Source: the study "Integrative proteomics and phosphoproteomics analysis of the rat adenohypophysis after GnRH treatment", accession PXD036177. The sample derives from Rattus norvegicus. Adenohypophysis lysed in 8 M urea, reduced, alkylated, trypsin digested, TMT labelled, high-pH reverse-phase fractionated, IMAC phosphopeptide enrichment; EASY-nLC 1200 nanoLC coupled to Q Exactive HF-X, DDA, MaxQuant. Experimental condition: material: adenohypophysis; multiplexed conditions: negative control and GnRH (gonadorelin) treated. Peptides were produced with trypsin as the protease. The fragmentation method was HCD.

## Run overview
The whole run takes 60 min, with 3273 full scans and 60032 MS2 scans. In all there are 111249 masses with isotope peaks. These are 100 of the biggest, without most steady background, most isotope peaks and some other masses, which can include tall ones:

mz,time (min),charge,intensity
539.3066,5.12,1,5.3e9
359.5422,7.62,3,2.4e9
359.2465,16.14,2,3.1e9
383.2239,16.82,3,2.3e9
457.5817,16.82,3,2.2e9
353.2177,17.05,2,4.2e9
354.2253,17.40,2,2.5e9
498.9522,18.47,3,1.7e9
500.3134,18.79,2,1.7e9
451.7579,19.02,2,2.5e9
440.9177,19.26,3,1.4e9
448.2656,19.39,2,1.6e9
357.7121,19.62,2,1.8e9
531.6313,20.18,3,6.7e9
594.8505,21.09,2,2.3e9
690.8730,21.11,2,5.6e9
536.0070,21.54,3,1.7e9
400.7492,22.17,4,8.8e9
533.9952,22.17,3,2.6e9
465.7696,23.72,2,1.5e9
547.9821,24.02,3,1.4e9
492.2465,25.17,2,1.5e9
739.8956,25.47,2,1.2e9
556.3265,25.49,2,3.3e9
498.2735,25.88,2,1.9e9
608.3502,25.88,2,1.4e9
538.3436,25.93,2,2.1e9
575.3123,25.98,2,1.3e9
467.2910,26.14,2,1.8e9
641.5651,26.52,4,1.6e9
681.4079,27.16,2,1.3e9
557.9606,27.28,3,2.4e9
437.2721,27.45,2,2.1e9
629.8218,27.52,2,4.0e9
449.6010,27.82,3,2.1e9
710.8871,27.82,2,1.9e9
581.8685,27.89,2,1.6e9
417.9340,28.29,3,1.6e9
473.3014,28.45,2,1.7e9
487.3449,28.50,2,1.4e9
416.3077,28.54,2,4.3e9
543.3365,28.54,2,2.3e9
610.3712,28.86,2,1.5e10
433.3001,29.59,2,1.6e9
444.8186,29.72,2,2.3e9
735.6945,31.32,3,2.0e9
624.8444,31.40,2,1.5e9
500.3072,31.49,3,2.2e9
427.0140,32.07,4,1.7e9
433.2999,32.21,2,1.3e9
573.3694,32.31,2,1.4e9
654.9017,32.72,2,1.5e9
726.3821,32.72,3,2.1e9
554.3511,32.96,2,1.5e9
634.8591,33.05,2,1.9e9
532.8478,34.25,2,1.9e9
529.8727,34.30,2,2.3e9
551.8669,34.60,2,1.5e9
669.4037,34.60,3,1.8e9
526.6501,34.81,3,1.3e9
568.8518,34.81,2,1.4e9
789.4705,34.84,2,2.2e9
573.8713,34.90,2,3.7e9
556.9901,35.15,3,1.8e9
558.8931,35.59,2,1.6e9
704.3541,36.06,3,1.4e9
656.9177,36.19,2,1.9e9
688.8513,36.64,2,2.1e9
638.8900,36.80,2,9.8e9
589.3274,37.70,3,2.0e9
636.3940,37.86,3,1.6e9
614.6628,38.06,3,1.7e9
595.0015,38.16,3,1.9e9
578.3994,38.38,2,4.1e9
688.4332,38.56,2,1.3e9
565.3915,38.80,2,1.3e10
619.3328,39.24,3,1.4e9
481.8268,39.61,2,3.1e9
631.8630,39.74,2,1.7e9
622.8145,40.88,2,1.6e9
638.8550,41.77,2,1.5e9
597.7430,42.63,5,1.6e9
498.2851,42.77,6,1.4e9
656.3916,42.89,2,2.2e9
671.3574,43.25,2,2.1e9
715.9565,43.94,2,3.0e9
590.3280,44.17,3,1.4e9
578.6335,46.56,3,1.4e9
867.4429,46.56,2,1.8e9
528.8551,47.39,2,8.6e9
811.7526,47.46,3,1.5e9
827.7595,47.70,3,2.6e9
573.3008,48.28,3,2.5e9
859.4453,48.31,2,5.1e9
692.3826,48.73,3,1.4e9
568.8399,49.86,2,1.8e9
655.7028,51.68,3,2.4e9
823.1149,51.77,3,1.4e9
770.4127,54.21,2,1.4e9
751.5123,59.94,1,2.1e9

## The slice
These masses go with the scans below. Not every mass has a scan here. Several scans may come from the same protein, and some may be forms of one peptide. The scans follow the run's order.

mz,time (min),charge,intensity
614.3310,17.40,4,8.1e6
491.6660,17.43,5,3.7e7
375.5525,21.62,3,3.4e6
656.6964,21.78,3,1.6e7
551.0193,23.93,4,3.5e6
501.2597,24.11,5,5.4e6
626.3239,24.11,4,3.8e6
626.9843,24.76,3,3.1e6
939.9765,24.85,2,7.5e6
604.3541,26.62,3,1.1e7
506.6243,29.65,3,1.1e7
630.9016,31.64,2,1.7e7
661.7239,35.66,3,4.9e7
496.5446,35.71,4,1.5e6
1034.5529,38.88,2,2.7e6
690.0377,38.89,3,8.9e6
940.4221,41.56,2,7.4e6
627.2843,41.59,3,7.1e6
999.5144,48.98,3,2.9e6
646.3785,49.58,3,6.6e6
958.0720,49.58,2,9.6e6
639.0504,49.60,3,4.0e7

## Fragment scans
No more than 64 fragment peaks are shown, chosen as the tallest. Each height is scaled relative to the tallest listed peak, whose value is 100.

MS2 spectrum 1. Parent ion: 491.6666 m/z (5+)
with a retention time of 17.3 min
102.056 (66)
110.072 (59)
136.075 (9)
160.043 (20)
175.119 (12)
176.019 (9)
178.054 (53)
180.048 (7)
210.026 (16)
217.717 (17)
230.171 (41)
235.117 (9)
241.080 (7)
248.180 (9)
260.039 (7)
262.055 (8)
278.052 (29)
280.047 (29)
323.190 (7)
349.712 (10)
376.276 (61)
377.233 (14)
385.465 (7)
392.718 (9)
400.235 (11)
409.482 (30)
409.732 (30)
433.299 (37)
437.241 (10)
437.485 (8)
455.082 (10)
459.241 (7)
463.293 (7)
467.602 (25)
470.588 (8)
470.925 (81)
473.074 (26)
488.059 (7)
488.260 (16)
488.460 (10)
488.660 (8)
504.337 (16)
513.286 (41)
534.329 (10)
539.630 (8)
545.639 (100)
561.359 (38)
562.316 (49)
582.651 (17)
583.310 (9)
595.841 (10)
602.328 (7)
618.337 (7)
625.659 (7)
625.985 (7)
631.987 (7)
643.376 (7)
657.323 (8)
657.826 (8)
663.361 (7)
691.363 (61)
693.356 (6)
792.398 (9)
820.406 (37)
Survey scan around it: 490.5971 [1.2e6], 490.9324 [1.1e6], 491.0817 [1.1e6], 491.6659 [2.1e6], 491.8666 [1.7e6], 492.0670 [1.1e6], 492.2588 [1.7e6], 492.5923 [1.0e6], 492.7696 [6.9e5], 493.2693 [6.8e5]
Proposed peptide: [TMT6plex]-FNAEEPHDK[TMT6plex]ETHGQK[TMT6plex] (prob. 99%)
Ion assignments: 545.639 -> y10+++, 102.056 -> imm E, 376.276 -> y1+, 691.363 -> b4+, 110.072 -> imm H, 562.316 -> b3+, 230.171 -> tag ion, 513.286 -> y9+++, 561.359 -> y3+, 820.406 -> b5+, 467.602 -> y8+++, 504.337 -> y2+, 488.260 -> p-NH3^5, 377.233 -> b1+, 400.235 -> y5++, 349.712 -> y4++, 534.329 -> a3+, 488.460 -> p-NH3^5 13C, 235.117 -> int(PH), 488.660 -> p-NH3^5 13C2, 463.293 -> a2+, 488.059 -> p-H2O^5, 643.376 -> y7++, 631.987 -> b12+++, 693.356 -> y14+++

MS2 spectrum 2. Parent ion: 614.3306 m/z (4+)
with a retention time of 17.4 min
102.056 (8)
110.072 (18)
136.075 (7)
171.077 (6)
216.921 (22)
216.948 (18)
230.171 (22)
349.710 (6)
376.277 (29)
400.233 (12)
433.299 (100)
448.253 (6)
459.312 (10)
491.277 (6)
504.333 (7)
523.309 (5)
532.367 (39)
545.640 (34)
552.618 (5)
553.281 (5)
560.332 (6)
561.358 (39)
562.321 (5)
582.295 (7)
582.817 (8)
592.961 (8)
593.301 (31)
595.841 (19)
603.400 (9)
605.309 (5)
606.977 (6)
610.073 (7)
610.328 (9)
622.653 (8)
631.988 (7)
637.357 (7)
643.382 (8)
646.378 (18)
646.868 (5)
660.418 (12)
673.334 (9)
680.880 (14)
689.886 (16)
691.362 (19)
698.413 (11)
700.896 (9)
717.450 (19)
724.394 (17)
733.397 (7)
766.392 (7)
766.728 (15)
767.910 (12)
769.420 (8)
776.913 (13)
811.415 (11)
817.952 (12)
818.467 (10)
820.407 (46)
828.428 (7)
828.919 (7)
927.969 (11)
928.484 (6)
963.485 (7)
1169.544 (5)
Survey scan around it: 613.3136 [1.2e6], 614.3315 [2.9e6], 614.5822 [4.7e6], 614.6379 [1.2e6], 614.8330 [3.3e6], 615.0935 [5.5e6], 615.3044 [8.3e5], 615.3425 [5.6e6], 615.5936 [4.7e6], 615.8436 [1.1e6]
The same neutral mass as scan 1, in a different charge state and at about the same time. Shared peaks include scan 1's b12+++, y1+, y2+, y3+, y4++, y5++, y7++ and y10+++.
Proposed peptide: [TMT6plex]-FNAEEPHDK[TMT6plex]ETHGQK[TMT6plex] (prob. 99%)
Ion assignments: 820.407 -> b5+, 561.358 -> y3+, 545.640 -> y10+++, 376.277 -> y1+, 230.171 -> tag ion, 691.362 -> b4+, 110.072 -> imm H, 817.952 -> y10++, 400.233 -> y5++, 698.413 -> y4+, 610.328 -> p-NH3++++ 13C, 700.896 -> y8++, 769.420 -> y9++, 643.382 -> y7++, 102.056 -> imm E, 504.333 -> y2+, 610.073 -> p-NH3++++, 828.428 -> b10++, 631.988 -> b12+++, 349.710 -> y4++, 491.277 -> b2+, 562.321 -> b3+, 1169.544 -> b8+, 552.618 -> b10+++

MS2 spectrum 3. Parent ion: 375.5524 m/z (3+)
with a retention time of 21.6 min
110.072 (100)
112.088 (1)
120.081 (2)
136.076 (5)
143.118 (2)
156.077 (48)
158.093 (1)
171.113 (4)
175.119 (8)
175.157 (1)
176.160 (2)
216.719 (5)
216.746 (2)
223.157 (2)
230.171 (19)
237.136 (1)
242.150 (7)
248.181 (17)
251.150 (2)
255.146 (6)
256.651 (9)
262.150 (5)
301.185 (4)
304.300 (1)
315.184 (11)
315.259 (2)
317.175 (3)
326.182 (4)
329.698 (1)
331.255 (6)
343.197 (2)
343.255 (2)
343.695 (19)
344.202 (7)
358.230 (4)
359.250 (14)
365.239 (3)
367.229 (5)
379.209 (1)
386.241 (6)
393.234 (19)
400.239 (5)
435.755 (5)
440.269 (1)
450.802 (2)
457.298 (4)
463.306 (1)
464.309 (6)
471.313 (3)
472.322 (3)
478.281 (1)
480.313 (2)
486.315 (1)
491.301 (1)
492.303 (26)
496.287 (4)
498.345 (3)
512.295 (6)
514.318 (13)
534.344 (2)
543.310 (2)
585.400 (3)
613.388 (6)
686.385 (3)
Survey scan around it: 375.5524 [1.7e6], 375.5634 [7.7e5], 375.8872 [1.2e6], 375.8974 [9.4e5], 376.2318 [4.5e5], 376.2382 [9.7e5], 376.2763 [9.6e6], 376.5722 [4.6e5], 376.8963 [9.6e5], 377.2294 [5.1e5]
Proposed peptide: [TMT6plex]-YVHGIAVH (prob. 99%)
Ion assignments: 110.072 -> imm H, 156.077 -> y1+, 492.303 -> b2+, 230.171 -> tag ion, 343.695 -> b4++, 393.234 -> b1+, 315.184 -> b3++, 242.150 -> int(GIA), 255.146 -> y2+, 464.309 -> a2+, 400.239 -> b5++, 435.755 -> b6++, 136.076 -> imm Y, 496.287 -> y5+, 326.182 -> y3+, 171.113 -> int(GI), 365.239 -> a1+, 686.385 -> b4+, 317.175 -> y6++, 143.118 -> int(GI-CO), 237.136 -> y2-H2O+, 379.209 -> int(HGIA)

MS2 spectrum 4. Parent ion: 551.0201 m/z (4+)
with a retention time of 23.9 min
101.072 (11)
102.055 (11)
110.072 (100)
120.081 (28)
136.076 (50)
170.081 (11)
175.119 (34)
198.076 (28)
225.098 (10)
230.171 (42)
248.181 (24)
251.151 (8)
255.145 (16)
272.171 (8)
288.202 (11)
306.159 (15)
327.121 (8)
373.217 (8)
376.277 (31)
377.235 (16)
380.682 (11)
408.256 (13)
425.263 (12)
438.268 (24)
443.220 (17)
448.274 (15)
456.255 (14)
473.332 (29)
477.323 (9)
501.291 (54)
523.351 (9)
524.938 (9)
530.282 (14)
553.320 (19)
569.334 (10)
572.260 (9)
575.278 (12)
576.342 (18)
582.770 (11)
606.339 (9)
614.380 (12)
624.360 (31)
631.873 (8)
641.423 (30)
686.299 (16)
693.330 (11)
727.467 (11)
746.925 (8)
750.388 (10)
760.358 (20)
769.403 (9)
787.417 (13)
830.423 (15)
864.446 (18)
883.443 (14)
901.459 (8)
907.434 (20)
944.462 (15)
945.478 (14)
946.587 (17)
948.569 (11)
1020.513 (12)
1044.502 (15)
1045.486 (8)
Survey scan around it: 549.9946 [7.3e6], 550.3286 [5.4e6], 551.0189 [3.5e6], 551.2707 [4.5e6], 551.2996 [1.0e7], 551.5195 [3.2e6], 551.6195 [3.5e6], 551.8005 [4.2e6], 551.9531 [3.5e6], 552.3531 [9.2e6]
Proposed peptide: [TMT6plex]-QC[Carbamidomethyl]GQGFIHSSALNEHMR (prob. 99%)
Ion assignments: 110.072 -> imm H, 230.171 -> tag ion, 175.119 -> y1+, 120.081 -> imm F, 760.358 -> b5+, 907.434 -> b6+, 443.220 -> y3+, 686.299 -> y5+, 1044.502 -> y9+, 306.159 -> y2+, 575.278 -> b3+, 1020.513 -> b7+, 102.055 -> imm E, 101.072 -> imm Q, 582.770 -> y10-NH3++, 693.330 -> b11-NH3++, 572.260 -> y4+

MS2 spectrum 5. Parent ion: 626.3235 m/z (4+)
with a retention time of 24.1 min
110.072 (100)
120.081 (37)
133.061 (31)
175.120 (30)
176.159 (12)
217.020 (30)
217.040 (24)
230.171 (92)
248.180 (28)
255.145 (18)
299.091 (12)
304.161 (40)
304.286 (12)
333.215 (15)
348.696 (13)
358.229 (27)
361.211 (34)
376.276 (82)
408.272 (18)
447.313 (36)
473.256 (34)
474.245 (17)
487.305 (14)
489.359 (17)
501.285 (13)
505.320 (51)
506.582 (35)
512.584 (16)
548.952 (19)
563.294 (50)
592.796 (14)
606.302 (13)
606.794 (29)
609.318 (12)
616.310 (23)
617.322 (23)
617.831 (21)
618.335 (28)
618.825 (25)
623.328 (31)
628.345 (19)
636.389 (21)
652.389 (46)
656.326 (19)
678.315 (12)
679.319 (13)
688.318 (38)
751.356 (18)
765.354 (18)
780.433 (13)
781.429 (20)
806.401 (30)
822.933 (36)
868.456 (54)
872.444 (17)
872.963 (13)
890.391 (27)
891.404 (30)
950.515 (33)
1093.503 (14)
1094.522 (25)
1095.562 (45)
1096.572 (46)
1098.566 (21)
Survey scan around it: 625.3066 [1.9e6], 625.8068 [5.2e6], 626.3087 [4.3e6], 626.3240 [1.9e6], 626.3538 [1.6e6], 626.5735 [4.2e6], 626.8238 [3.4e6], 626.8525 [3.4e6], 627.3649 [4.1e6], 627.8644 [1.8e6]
Proposed peptide: [TMT6plex]-EYTHSEVHVHSVSEFEK[TMT6plex] (prob. 99%)
Ion assignments: 110.072 -> imm H, 230.171 -> tag ion, 376.276 -> y1+, 868.456 -> y5+, 505.320 -> y2+, 652.389 -> y3+, 120.081 -> imm F, 950.515 -> y6-NH3+, 623.328 -> b3+, 606.794 -> b8++, 781.429 -> y4+, 656.326 -> b9++, 512.584 -> b11+++, 487.305 -> y2-H2O+

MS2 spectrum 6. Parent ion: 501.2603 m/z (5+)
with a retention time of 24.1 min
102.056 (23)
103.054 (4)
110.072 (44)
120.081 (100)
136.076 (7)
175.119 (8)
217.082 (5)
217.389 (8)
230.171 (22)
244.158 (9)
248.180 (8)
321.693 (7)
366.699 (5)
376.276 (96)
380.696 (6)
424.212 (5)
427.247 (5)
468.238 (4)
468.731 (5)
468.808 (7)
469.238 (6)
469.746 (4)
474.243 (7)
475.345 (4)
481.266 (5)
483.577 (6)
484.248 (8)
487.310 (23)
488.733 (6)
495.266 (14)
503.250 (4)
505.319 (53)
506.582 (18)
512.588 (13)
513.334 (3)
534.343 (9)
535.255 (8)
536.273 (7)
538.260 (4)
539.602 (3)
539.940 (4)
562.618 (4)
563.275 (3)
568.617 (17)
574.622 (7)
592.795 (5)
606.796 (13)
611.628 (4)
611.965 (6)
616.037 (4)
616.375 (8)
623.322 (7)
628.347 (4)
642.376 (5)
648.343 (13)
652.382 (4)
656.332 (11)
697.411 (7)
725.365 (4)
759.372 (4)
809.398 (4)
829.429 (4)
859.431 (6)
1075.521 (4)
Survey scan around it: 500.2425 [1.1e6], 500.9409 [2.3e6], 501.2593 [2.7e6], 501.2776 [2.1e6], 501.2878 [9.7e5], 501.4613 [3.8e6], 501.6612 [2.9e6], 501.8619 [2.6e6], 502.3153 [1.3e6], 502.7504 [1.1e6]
Same neutral mass as scan 5, at another charge and at about the same time. Shared peaks include scan 5's b3+, b8++, b9++, b11+++, y1+, y2+ and y3+.
Proposed peptide: [TMT6plex]-EYTHSEVHVHSVSEFEK[TMT6plex] (prob. 99%)
Ion assignments: 120.081 -> imm F, 376.276 -> y1+, 505.319 -> y2+, 110.072 -> imm H, 102.056 -> imm E, 487.310 -> y2-H2O+, 230.171 -> tag ion, 512.588 -> b11+++, 606.796 -> b8++, 656.332 -> b9++, 244.158 -> y2-H2O++, 623.322 -> b3+, 574.622 -> b13+++, 136.076 -> imm Y, 488.733 -> b6++, 483.577 -> b10+++, 380.696 -> b4++, 424.212 -> b5++, 217.082 -> int(SE), 759.372 -> b11-H2O++, 652.382 -> y3+, 1075.521 -> b7+

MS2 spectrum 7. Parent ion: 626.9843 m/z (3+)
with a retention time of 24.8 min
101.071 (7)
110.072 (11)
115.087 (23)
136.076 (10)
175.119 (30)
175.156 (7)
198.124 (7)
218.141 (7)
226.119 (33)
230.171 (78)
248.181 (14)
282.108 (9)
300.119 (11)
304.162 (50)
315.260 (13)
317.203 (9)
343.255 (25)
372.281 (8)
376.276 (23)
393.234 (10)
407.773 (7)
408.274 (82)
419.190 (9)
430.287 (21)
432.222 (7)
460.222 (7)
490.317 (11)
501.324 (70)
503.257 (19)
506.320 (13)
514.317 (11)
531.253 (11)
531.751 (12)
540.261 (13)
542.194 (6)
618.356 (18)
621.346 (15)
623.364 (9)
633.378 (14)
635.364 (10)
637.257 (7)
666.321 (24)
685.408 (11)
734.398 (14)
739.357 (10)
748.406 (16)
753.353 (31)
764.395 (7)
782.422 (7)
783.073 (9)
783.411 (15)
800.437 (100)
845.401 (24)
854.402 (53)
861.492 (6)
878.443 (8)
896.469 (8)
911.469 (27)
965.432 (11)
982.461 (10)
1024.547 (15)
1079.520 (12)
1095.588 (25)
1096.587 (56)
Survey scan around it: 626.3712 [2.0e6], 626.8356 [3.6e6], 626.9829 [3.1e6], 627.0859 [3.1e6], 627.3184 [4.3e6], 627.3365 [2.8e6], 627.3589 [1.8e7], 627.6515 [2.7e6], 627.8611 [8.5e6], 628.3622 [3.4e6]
Proposed peptide: [TMT6plex]-SLAPSDPQTSYAQER (prob. 99%)
Ion assignments: 800.437 -> b6+, 230.171 -> tag ion, 501.324 -> b3+, 854.402 -> y7+, 304.162 -> y2+, 226.119 -> int(PQ), 753.353 -> y6+, 175.119 -> y1+, 666.321 -> y5+, 430.287 -> b2+, 503.257 -> y4+, 540.261 -> y9++, 531.751 -> y9-NH3++, 1079.520 -> y9+, 685.408 -> b5+, 531.253 -> y9-H2O++, 965.432 -> y8-NH3+, 300.119 -> int(PSD), 982.461 -> y8+, 136.076 -> imm Y, 282.108 -> int(PSD-H2O), 317.203 -> b1+, 419.190 -> y7-NH3++, 432.222 -> y3+, 101.071 -> imm Q, 782.422 -> b6-H2O+, 198.124 -> int(PQ-CO)

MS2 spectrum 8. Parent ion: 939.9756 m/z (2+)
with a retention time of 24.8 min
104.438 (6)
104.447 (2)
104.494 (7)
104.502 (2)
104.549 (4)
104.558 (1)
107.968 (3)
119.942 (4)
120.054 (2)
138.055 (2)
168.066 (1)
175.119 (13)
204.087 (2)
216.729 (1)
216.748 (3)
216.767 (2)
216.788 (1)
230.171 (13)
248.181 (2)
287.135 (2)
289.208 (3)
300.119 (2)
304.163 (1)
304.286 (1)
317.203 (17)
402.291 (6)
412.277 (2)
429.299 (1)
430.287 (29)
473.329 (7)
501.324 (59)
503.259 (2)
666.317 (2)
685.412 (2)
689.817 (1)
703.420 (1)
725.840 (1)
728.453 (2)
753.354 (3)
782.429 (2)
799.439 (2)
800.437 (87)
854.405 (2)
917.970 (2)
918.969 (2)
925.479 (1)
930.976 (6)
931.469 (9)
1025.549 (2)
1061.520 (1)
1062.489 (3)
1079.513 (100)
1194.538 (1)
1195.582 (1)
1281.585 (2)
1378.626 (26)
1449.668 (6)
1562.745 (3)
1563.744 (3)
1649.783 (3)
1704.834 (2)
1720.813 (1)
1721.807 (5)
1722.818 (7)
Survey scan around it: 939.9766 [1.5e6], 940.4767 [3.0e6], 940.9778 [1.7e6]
Same neutral mass as scan 7, at another charge and at about the same time. Shared peaks include that scan's b6+, y1+, y2+, y4+, y5+, y6+, y7+ and y9+.
Proposed peptide: [TMT6plex]-SLAPSDPQTSYAQER (prob. 99%)
Ion assignments: 1079.513 -> y9+, 800.437 -> b6+, 501.324 -> b3+, 430.287 -> b2+, 1378.626 -> y12+, 317.203 -> b1+, 230.171 -> tag ion, 175.119 -> y1+, 931.469 -> p-NH3++, 473.329 -> a3+, 1449.668 -> y13+, 402.291 -> a2+, 930.976 -> p-H2O++, 1563.744 -> y14+ 13C, 753.354 -> y6+, 1562.745 -> y14+, 289.208 -> a1+, 1062.489 -> y9-NH3+, 1704.834 -> b14+, 412.277 -> b2-H2O+, 685.412 -> b5+, 854.405 -> y7+, 287.135 -> y2-NH3+, 503.259 -> y4+, 300.119 -> int(PSD), 782.429 -> b6-H2O+, 1025.549 -> b8+, 1281.585 -> y11+, 666.317 -> y5+, 304.163 -> y2+, 1194.538 -> y10+, 689.817 -> y12++

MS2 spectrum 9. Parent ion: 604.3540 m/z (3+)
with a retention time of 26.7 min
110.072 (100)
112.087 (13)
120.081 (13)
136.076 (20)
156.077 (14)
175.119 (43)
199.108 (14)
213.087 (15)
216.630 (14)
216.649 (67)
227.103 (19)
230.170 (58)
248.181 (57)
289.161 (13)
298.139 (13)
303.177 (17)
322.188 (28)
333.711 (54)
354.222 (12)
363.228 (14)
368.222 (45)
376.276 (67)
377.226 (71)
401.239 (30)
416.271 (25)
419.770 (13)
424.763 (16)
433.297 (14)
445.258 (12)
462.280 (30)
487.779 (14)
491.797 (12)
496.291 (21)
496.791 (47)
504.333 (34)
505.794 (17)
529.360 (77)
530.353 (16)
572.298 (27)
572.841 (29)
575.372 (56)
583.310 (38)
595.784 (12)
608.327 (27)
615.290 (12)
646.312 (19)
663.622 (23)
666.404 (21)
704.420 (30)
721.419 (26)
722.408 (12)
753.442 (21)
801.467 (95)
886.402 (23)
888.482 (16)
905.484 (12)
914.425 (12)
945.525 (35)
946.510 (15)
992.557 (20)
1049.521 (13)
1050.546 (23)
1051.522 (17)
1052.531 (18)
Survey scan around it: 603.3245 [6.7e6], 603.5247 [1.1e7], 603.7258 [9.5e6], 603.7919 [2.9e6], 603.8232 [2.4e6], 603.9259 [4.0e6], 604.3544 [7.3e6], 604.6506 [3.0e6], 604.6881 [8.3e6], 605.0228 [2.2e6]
Proposed peptide: [TMT6plex]-SVIHSLGSPEAQK[TMT6plex] (prob. 99%)
Ion assignments: 110.072 -> imm H, 801.467 -> y5+, 529.360 -> b3+, 377.226 -> b5++, 376.276 -> y1+, 230.170 -> tag ion, 575.372 -> y3+, 333.711 -> b4++, 496.791 -> b8-H2O++, 368.222 -> b5-H2O++, 945.525 -> y7+, 504.333 -> y2+, 704.420 -> y4+, 462.280 -> b7++, 401.239 -> y5++, 416.271 -> b2+, 666.404 -> b4+, 753.442 -> b5+, 992.557 -> b8-H2O+, 227.103 -> int(PE), 505.794 -> b8++, 888.482 -> y6+, 424.763 -> b6-H2O++, 199.108 -> int(PE-CO), 298.139 -> int(PEA)

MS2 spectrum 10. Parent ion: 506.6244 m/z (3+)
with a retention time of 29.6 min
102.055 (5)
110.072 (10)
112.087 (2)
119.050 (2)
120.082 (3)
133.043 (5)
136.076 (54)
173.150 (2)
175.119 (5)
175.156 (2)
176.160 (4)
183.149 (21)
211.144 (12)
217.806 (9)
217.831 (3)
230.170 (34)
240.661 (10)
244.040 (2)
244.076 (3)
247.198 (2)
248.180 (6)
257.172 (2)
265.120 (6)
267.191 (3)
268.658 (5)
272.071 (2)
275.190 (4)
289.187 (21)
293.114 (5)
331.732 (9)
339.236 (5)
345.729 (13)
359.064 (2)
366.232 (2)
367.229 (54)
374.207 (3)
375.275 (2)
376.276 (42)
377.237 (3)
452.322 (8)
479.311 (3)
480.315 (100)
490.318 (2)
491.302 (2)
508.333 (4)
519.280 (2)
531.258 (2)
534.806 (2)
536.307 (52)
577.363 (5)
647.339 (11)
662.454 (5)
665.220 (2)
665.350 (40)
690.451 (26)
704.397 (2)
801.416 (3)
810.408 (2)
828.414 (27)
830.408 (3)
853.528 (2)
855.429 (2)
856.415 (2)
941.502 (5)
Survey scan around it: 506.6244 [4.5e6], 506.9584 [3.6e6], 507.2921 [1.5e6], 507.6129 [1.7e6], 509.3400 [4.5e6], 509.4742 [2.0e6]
Proposed peptide: [TMT6plex]-HIPLYEC[Carbamidomethyl]K[TMT6plex] (prob. 99%)
Ion assignments: 480.315 -> b2+, 367.229 -> b1+, 136.076 -> imm Y, 536.307 -> y2+, 376.276 -> y1+, 665.350 -> y3+, 230.170 -> tag ion, 828.414 -> y4+, 690.451 -> b4+, 183.149 -> int(IP-CO), 289.187 -> b3++, 345.729 -> b4++, 211.144 -> int(IP), 647.339 -> y3-H2O+, 240.661 -> b2++, 110.072 -> imm H, 452.322 -> a2+, 265.120 -> int(YE-CO), 339.236 -> a1+, 102.055 -> imm E, 268.658 -> y2++, 133.043 -> imm C(cam), 662.454 -> a4+, 941.502 -> y5+, 577.363 -> b3+, 293.114 -> int(YE), 374.207 -> int(PLY), 810.408 -> y4-H2O+, 519.280 -> y2-NH3+

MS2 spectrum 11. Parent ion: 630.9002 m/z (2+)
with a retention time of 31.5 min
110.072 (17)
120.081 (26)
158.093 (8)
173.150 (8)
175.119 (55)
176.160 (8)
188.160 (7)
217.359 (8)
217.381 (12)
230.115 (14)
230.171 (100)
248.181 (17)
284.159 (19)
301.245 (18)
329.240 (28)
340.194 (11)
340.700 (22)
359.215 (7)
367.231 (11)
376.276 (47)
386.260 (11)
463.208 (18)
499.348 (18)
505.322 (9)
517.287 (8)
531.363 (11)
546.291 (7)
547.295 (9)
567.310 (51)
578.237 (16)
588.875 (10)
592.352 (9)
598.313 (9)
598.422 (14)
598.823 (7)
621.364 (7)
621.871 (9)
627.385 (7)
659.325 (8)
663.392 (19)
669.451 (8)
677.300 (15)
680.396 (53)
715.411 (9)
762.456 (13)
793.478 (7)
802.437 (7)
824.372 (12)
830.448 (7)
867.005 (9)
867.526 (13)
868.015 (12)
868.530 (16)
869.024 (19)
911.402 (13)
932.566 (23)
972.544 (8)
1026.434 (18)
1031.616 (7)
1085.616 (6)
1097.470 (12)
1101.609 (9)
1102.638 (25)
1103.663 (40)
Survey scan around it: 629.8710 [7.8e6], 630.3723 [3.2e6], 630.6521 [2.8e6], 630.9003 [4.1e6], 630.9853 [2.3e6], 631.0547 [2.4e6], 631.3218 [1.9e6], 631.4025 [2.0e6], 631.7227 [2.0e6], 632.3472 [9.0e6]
Proposed peptide: [TMT6plex]-VGLVASEK[TMT6plex] (prob. 99%)
Ion assignments: 230.171 -> tag ion, 376.276 -> y1+, 329.240 -> b1+, 932.566 -> y7+, 663.392 -> y4+, 499.348 -> b3+, 301.245 -> a1+, 598.422 -> b4+, 762.456 -> y5+, 867.526 -> b7-H2O+, 386.260 -> b2+, 505.322 -> y2+, 592.352 -> y3+, 669.451 -> b5+

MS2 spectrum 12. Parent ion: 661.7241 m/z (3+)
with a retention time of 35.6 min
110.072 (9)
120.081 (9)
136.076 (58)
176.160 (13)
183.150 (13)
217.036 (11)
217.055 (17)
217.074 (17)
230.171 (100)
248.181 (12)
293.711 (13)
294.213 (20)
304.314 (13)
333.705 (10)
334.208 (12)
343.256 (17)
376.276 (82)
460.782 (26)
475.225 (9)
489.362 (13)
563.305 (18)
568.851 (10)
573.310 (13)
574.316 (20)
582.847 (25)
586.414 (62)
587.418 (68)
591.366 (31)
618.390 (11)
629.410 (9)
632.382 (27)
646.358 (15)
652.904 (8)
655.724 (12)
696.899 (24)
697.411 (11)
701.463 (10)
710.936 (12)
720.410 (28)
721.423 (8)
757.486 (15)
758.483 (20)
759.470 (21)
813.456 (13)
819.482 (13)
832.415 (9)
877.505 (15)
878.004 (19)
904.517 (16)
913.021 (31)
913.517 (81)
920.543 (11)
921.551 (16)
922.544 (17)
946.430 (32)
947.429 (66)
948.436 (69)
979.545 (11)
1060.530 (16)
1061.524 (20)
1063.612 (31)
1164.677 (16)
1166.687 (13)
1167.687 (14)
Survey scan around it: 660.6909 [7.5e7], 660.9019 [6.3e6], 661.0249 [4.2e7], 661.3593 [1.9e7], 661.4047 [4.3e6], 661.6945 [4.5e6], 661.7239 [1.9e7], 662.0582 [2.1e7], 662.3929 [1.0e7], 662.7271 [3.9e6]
Proposed peptide: [TMT6plex]-GFEK[TMT6plex]PFVESQK[TMT6plex] (prob. 99%)
Ion assignments: 230.171 -> tag ion, 376.276 -> y1+, 1063.612 -> y7+, 591.366 -> y3+, 720.410 -> y4+, 632.382 -> b7++, 460.782 -> b4++, 582.847 -> b6++, 696.899 -> b8++, 563.305 -> b3+, 1164.677 -> b6+, 819.482 -> y5+, 655.724 -> p-H2O+++, 710.936 -> y8++, 920.543 -> b4+, 120.081 -> imm F

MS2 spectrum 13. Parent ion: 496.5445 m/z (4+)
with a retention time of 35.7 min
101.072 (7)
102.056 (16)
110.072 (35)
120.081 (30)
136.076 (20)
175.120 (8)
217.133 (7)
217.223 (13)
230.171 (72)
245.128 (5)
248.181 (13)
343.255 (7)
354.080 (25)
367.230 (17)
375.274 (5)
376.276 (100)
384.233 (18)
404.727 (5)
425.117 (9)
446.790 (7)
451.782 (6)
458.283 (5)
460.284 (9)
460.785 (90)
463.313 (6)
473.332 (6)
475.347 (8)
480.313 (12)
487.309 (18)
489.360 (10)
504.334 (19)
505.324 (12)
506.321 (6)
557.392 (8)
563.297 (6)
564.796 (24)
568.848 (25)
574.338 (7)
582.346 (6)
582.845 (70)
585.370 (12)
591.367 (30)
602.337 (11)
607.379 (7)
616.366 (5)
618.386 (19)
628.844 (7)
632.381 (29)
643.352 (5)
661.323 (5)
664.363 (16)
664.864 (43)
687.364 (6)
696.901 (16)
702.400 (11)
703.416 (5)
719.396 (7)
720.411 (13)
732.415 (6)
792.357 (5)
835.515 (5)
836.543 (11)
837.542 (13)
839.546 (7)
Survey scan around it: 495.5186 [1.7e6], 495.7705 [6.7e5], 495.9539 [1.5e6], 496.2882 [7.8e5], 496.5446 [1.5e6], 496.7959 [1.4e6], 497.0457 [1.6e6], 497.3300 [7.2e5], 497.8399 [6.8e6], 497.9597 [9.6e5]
The same neutral mass as scan 12, at another charge and at about the same time. Shared peaks include that scan's b4++, b6++, b7++, b8++, y1+, y3+ and y4+.
Proposed peptide: [TMT6plex]-GFEK[TMT6plex]PFVESQK[TMT6plex] (prob. 99%)
Ion assignments: 376.276 -> y1+, 460.785 -> b4++, 230.171 -> tag ion, 582.845 -> b6++, 120.081 -> imm F, 591.367 -> y3+, 632.381 -> b7++, 504.334 -> y2+, 487.309 -> y2-NH3+, 102.056 -> imm E, 696.901 -> b8++, 720.411 -> y4+, 702.400 -> y4-H2O+, 217.133 -> int(PF-CO), 101.072 -> imm Q, 574.338 -> y3-NH3+, 451.782 -> b4-H2O++, 245.128 -> int(PF)

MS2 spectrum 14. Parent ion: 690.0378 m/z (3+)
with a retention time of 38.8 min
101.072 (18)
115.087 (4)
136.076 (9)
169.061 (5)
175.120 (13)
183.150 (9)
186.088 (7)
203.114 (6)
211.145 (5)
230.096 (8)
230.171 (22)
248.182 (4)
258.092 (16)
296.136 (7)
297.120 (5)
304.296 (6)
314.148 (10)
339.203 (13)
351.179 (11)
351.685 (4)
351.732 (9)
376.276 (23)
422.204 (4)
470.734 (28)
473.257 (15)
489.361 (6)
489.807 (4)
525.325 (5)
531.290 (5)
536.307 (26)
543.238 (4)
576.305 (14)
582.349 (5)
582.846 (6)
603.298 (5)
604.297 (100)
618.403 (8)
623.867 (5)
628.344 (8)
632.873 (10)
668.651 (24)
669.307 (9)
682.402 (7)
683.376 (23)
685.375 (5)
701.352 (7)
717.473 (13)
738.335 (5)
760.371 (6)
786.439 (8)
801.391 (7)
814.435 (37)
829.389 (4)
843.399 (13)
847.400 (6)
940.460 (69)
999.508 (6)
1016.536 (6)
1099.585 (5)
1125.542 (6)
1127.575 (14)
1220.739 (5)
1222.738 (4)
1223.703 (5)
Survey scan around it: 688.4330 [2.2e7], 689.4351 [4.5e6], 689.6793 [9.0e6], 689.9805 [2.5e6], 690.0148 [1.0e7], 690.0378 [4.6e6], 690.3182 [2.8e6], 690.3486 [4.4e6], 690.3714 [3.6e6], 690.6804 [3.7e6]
Proposed peptide: [TMT6plex]-SQDAESYQNVVELK[TMT6plex] (prob. 90%)
Ion assignments: 376.276 -> y1+, 230.171 -> tag ion, 101.072 -> imm Q, 717.473 -> y4+, 136.076 -> imm Y, 618.403 -> y3+, 489.361 -> y2+, 760.371 -> b5+, 847.400 -> b6+, 829.389 -> b6-H2O+

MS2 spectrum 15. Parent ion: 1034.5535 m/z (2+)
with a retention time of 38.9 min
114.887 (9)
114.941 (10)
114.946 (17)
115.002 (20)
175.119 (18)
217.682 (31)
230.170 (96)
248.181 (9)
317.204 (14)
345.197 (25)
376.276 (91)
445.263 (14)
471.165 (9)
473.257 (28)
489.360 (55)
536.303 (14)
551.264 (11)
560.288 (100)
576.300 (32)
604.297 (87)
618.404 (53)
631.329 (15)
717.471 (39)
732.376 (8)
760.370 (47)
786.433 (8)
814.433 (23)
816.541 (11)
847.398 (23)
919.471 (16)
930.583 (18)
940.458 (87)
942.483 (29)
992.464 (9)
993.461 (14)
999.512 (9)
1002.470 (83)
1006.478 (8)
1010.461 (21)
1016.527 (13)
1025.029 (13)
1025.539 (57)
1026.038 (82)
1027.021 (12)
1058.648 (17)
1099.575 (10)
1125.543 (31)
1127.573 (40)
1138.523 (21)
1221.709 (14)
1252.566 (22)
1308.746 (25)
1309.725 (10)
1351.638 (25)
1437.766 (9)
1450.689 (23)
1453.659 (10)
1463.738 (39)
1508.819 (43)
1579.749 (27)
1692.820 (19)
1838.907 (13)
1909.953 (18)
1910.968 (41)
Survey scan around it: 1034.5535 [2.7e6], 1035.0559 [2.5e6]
Same neutral mass as scan 14, in a different charge state and at about the same time. Shared peaks include scan 14's b5+, b6+, y1+, y2+, y3+ and y4+.
Proposed peptide: [TMT6plex]-SQDAESYQNVVELK[TMT6plex] (prob. 99%)
Ion assignments: 560.288 -> b3+, 230.170 -> tag ion, 376.276 -> y1+, 1026.038 -> p-NH3++, 1025.539 -> p-H2O++, 489.360 -> y2+, 618.404 -> y3+, 760.370 -> b5+, 1508.819 -> y11+, 717.471 -> y4+, 1579.749 -> b12+, 1351.638 -> b10+, 1308.746 -> y9+, 847.398 -> b6+, 1450.689 -> b11+, 1252.566 -> b9+, 1138.523 -> b8+, 1010.461 -> b7+, 1692.820 -> b13+, 930.583 -> y6+, 1058.648 -> y7+, 631.329 -> b4+, 445.263 -> b2+, 317.204 -> b1+, 1221.709 -> y8+, 816.541 -> y5+, 1437.766 -> y10+, 992.464 -> b7-H2O+, 732.376 -> a5+

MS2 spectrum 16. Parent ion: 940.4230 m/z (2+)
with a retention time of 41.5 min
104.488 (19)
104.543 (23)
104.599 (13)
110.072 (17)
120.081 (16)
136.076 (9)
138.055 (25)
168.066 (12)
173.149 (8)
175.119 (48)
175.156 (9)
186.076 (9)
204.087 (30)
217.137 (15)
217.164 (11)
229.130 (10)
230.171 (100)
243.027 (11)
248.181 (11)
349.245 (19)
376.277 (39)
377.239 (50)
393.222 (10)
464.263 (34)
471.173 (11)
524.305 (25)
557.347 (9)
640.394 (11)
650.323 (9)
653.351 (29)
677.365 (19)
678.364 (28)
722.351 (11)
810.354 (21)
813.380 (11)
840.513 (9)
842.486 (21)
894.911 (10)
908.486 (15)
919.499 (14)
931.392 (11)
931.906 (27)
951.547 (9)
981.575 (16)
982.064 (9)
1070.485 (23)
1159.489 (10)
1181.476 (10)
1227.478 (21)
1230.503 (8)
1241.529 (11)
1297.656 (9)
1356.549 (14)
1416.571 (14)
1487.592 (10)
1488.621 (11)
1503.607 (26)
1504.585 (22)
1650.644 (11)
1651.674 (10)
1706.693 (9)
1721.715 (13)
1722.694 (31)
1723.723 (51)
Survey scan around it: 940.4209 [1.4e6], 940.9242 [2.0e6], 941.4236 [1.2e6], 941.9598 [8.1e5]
Proposed peptide: [TMT6plex]-FFEC[Carbamidomethyl]QEC[Carbamidomethyl]GEAFAR (prob. 99%)
Ion assignments: 230.171 -> tag ion, 377.239 -> b1+, 175.119 -> y1+, 464.263 -> y4+, 653.351 -> b3+, 931.906 -> p-NH3++, 1503.607 -> y12+, 524.305 -> b2+, 1070.485 -> b6+, 810.354 -> y7+, 1227.478 -> y10+, 349.245 -> a1+, 120.081 -> imm F, 1416.571 -> b9+, 1356.549 -> y11+, 813.380 -> b4+, 393.222 -> y3+, 1487.592 -> b10+, 229.130 -> y2-NH3+, 650.323 -> y6+, 1230.503 -> b7+

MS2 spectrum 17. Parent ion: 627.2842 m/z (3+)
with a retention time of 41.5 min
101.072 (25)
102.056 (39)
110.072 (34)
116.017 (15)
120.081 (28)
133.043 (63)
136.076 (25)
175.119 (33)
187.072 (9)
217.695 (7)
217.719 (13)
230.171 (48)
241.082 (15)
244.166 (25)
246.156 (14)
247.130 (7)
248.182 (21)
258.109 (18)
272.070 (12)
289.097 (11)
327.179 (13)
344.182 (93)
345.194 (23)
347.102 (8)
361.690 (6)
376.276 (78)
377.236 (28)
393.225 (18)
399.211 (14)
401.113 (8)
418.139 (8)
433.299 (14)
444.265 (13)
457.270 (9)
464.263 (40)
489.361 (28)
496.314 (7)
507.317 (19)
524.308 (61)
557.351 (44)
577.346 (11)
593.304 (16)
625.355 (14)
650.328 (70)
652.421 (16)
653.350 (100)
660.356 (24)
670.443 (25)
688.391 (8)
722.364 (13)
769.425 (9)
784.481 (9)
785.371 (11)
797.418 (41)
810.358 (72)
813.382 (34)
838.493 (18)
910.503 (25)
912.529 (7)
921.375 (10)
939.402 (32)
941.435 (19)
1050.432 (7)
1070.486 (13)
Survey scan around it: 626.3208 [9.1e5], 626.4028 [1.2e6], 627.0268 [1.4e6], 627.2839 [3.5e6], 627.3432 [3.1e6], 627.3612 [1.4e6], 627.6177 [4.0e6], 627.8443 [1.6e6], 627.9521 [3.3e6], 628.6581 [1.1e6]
The same neutral mass as scan 16, at another charge and at about the same time. The peaks in common include that scan's b3+, b4+, b6+, y1+, y3+, y4+, y6+ and y7+.
Proposed peptide: [TMT6plex]-FFEC[Carbamidomethyl]QEC[Carbamidomethyl]GEAFAR (prob. 99%)
Ion assignments: 653.350 -> b3+, 810.358 -> y7+, 650.328 -> y6+, 133.043 -> imm C(cam), 524.308 -> b2+, 230.171 -> tag ion, 464.263 -> y4+, 102.056 -> imm E, 813.382 -> b4+, 175.119 -> y1+, 939.402 -> y8+, 377.236 -> b1+, 120.081 -> imm F, 101.072 -> imm Q, 941.435 -> b5+, 258.109 -> int(GEA), 393.225 -> y3+, 593.304 -> y5+, 625.355 -> a3+, 246.156 -> y2+, 1070.486 -> b6+, 347.102 -> int(EC[Carbamidomethyl]G), 418.139 -> int(EC[Carbamidomethyl]Q), 1050.432 -> y9-NH3+, 496.314 -> a2+

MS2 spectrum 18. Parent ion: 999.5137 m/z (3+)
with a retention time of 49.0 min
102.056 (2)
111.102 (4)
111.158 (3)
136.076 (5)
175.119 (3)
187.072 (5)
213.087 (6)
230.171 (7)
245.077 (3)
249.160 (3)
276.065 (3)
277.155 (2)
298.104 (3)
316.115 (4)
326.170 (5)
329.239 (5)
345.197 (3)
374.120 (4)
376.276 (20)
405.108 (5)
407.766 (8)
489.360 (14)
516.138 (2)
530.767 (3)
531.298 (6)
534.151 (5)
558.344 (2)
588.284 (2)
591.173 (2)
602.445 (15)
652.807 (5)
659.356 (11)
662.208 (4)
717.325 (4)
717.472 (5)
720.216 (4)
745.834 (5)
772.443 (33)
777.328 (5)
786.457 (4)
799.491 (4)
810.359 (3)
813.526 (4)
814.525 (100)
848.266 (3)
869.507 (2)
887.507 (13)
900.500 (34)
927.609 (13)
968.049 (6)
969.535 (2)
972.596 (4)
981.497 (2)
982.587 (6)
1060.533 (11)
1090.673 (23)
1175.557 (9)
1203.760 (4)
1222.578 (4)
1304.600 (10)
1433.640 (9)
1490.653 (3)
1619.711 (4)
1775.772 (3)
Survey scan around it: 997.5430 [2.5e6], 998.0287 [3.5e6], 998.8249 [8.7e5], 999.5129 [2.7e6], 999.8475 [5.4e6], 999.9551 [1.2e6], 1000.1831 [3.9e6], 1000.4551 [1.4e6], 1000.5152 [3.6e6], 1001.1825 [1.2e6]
Proposed peptide: [TMT6plex]-VSDQIQC[Carbamidomethyl]DEEGESSIYIPDIIK[TMT6plex] (prob. 99%)
Ion assignments: 814.525 -> y5+, 900.500 -> b6+, 772.443 -> b5+, 1090.673 -> y7+, 376.276 -> y1+, 602.445 -> y3+, 489.360 -> y2+, 927.609 -> y6+, 1060.533 -> b7+, 659.356 -> b4+, 1304.600 -> b9+, 1433.640 -> b10+, 1175.557 -> b8+, 407.766 -> y5++, 230.171 -> tag ion, 531.298 -> b3+, 213.087 -> int(PD), 326.170 -> int(IPD), 405.108 -> int(C[Carbamidomethyl]DE), 534.151 -> int(C[Carbamidomethyl]DEE), 187.072 -> int(EG), 717.472 -> y4+, 136.076 -> imm Y, 329.239 -> b1+, 316.115 -> int(EEG), 374.120 -> int(DEE), 1619.711 -> b12+, 1203.760 -> y8+, 298.104 -> int(EEG-H2O), 276.065 -> int(C[Carbamidomethyl]D), 245.077 -> int(DE), 249.160 -> int(IY-CO), 1775.772 -> b14-H2O+, 1490.653 -> b11+, 102.056 -> imm E, 277.155 -> int(IY)

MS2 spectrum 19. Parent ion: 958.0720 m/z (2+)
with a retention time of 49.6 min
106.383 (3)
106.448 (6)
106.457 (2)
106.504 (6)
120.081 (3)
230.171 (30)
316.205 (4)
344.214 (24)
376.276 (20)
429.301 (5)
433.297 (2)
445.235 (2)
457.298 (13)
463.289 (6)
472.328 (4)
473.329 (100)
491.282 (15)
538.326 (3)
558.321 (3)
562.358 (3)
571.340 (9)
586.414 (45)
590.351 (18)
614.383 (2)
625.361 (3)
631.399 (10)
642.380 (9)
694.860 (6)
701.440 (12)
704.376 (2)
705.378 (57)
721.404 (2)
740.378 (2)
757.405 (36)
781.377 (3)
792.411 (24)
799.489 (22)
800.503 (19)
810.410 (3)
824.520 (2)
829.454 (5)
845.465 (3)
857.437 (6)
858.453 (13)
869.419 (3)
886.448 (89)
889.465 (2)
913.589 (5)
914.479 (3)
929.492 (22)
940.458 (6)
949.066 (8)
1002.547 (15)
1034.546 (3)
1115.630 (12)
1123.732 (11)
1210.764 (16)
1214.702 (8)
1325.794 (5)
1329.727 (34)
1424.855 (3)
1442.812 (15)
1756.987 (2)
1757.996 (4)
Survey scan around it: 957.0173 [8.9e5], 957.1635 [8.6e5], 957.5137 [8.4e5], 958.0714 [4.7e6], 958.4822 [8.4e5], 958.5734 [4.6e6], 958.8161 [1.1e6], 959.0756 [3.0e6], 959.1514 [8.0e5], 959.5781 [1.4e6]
Proposed peptide: [TMT6plex]-NFVDSPIIVDIPK[TMT6plex] (prob. 99%)
Ion assignments: 473.329 -> y2+, 705.378 -> b4+, 586.414 -> y3+, 1329.727 -> b10+, 230.171 -> tag ion, 344.214 -> b1+, 792.411 -> b5+, 376.276 -> y1+, 800.503 -> y5+, 590.351 -> b3+, 1210.764 -> y9+, 491.282 -> b2+, 1002.547 -> b7+, 1442.812 -> b11+, 457.298 -> y6++, 1115.630 -> b8+, 701.440 -> y4+, 1123.732 -> y8+, 949.066 -> p-H2O++, 1214.702 -> b9+, 463.289 -> a2+, 1325.794 -> y10+, 913.589 -> y6+, 1424.855 -> y11+, 120.081 -> imm F, 538.326 -> int(PIIVD), 889.465 -> b6+

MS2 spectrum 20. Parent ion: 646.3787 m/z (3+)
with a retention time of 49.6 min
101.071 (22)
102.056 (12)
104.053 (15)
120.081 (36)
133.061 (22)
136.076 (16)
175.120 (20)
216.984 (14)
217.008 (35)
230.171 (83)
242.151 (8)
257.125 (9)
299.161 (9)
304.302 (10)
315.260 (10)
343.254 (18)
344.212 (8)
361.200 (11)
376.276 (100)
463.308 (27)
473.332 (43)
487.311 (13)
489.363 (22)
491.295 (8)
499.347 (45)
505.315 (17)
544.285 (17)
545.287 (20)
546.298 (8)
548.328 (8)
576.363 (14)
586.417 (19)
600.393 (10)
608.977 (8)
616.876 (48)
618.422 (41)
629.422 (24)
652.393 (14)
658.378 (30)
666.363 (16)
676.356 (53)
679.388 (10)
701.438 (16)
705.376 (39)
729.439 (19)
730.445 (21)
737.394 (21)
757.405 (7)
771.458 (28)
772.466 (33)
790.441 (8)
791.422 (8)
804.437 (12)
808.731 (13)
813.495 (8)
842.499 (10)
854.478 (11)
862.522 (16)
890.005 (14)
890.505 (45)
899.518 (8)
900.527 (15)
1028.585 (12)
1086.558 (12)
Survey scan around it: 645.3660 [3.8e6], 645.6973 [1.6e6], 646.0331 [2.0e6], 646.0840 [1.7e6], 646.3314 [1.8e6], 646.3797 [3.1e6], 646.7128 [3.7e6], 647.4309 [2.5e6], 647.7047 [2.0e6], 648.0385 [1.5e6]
Proposed peptide: no confident match

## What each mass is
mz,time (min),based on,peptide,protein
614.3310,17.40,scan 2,[TMT6plex]-FNAEEPHDK[TMT6plex]ETHGQK[TMT6plex],Peg3
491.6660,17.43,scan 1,[TMT6plex]-FNAEEPHDK[TMT6plex]ETHGQK[TMT6plex],Peg3
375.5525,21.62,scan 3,[TMT6plex]-YVHGIAVH,Gba1
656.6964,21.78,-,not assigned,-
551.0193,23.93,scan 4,[TMT6plex]-QC[Carbamidomethyl]GQGFIHSSALNEHMR,Peg3
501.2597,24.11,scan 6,[TMT6plex]-EYTHSEVHVHSVSEFEK[TMT6plex],Peg3
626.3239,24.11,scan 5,[TMT6plex]-EYTHSEVHVHSVSEFEK[TMT6plex],Peg3
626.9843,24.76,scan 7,[TMT6plex]-SLAPSDPQTSYAQER,Peg3
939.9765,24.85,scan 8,[TMT6plex]-SLAPSDPQTSYAQER,Peg3
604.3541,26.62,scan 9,[TMT6plex]-SVIHSLGSPEAQK[TMT6plex],Peg3
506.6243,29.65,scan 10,[TMT6plex]-HIPLYEC[Carbamidomethyl]K[TMT6plex],Peg3
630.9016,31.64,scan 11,[TMT6plex]-VGLVASEK[TMT6plex],Gba1
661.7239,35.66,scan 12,[TMT6plex]-GFEK[TMT6plex]PFVESQK[TMT6plex],Peg3
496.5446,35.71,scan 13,[TMT6plex]-GFEK[TMT6plex]PFVESQK[TMT6plex],Peg3
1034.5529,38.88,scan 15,[TMT6plex]-SQDAESYQNVVELK[TMT6plex],Peg3
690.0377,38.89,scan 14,[TMT6plex]-SQDAESYQNVVELK[TMT6plex],Peg3
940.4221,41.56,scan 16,[TMT6plex]-FFEC[Carbamidomethyl]QEC[Carbamidomethyl]GEAFAR,Peg3
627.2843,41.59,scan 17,[TMT6plex]-FFEC[Carbamidomethyl]QEC[Carbamidomethyl]GEAFAR,Peg3
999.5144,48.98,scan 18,[TMT6plex]-VSDQIQC[Carbamidomethyl]DEEGESSIYIPDIIK[TMT6plex],Peg3
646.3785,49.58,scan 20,not assigned,-
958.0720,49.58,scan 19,[TMT6plex]-NFVDSPIIVDIPK[TMT6plex],Gba1
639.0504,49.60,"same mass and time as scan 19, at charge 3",[TMT6plex]-NFVDSPIIVDIPK[TMT6plex],Gba1

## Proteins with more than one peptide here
- Scans 1, 2, 4, 5, 6, 7, 8, 9, 10, 12, 13, 14, 15, 16, 17 and 18: 10 peptides of Paternally-expressed gene 3 protein (Peg3, A0A8I5Y6D0). These scans cover residues 178-191, 694-704, 748-760, 820-841, 933-945, 974-988, 1021-1035, 1212-1228, 1302-1318 and 1402-1409 of its 1660 residues.
- Scans 3, 11 and 19: 3 peptides of Glucosylceramidase (Gba1, B2RYC9). These scans cover residues 322-329, 414-426 and 452-459 of its 515 residues.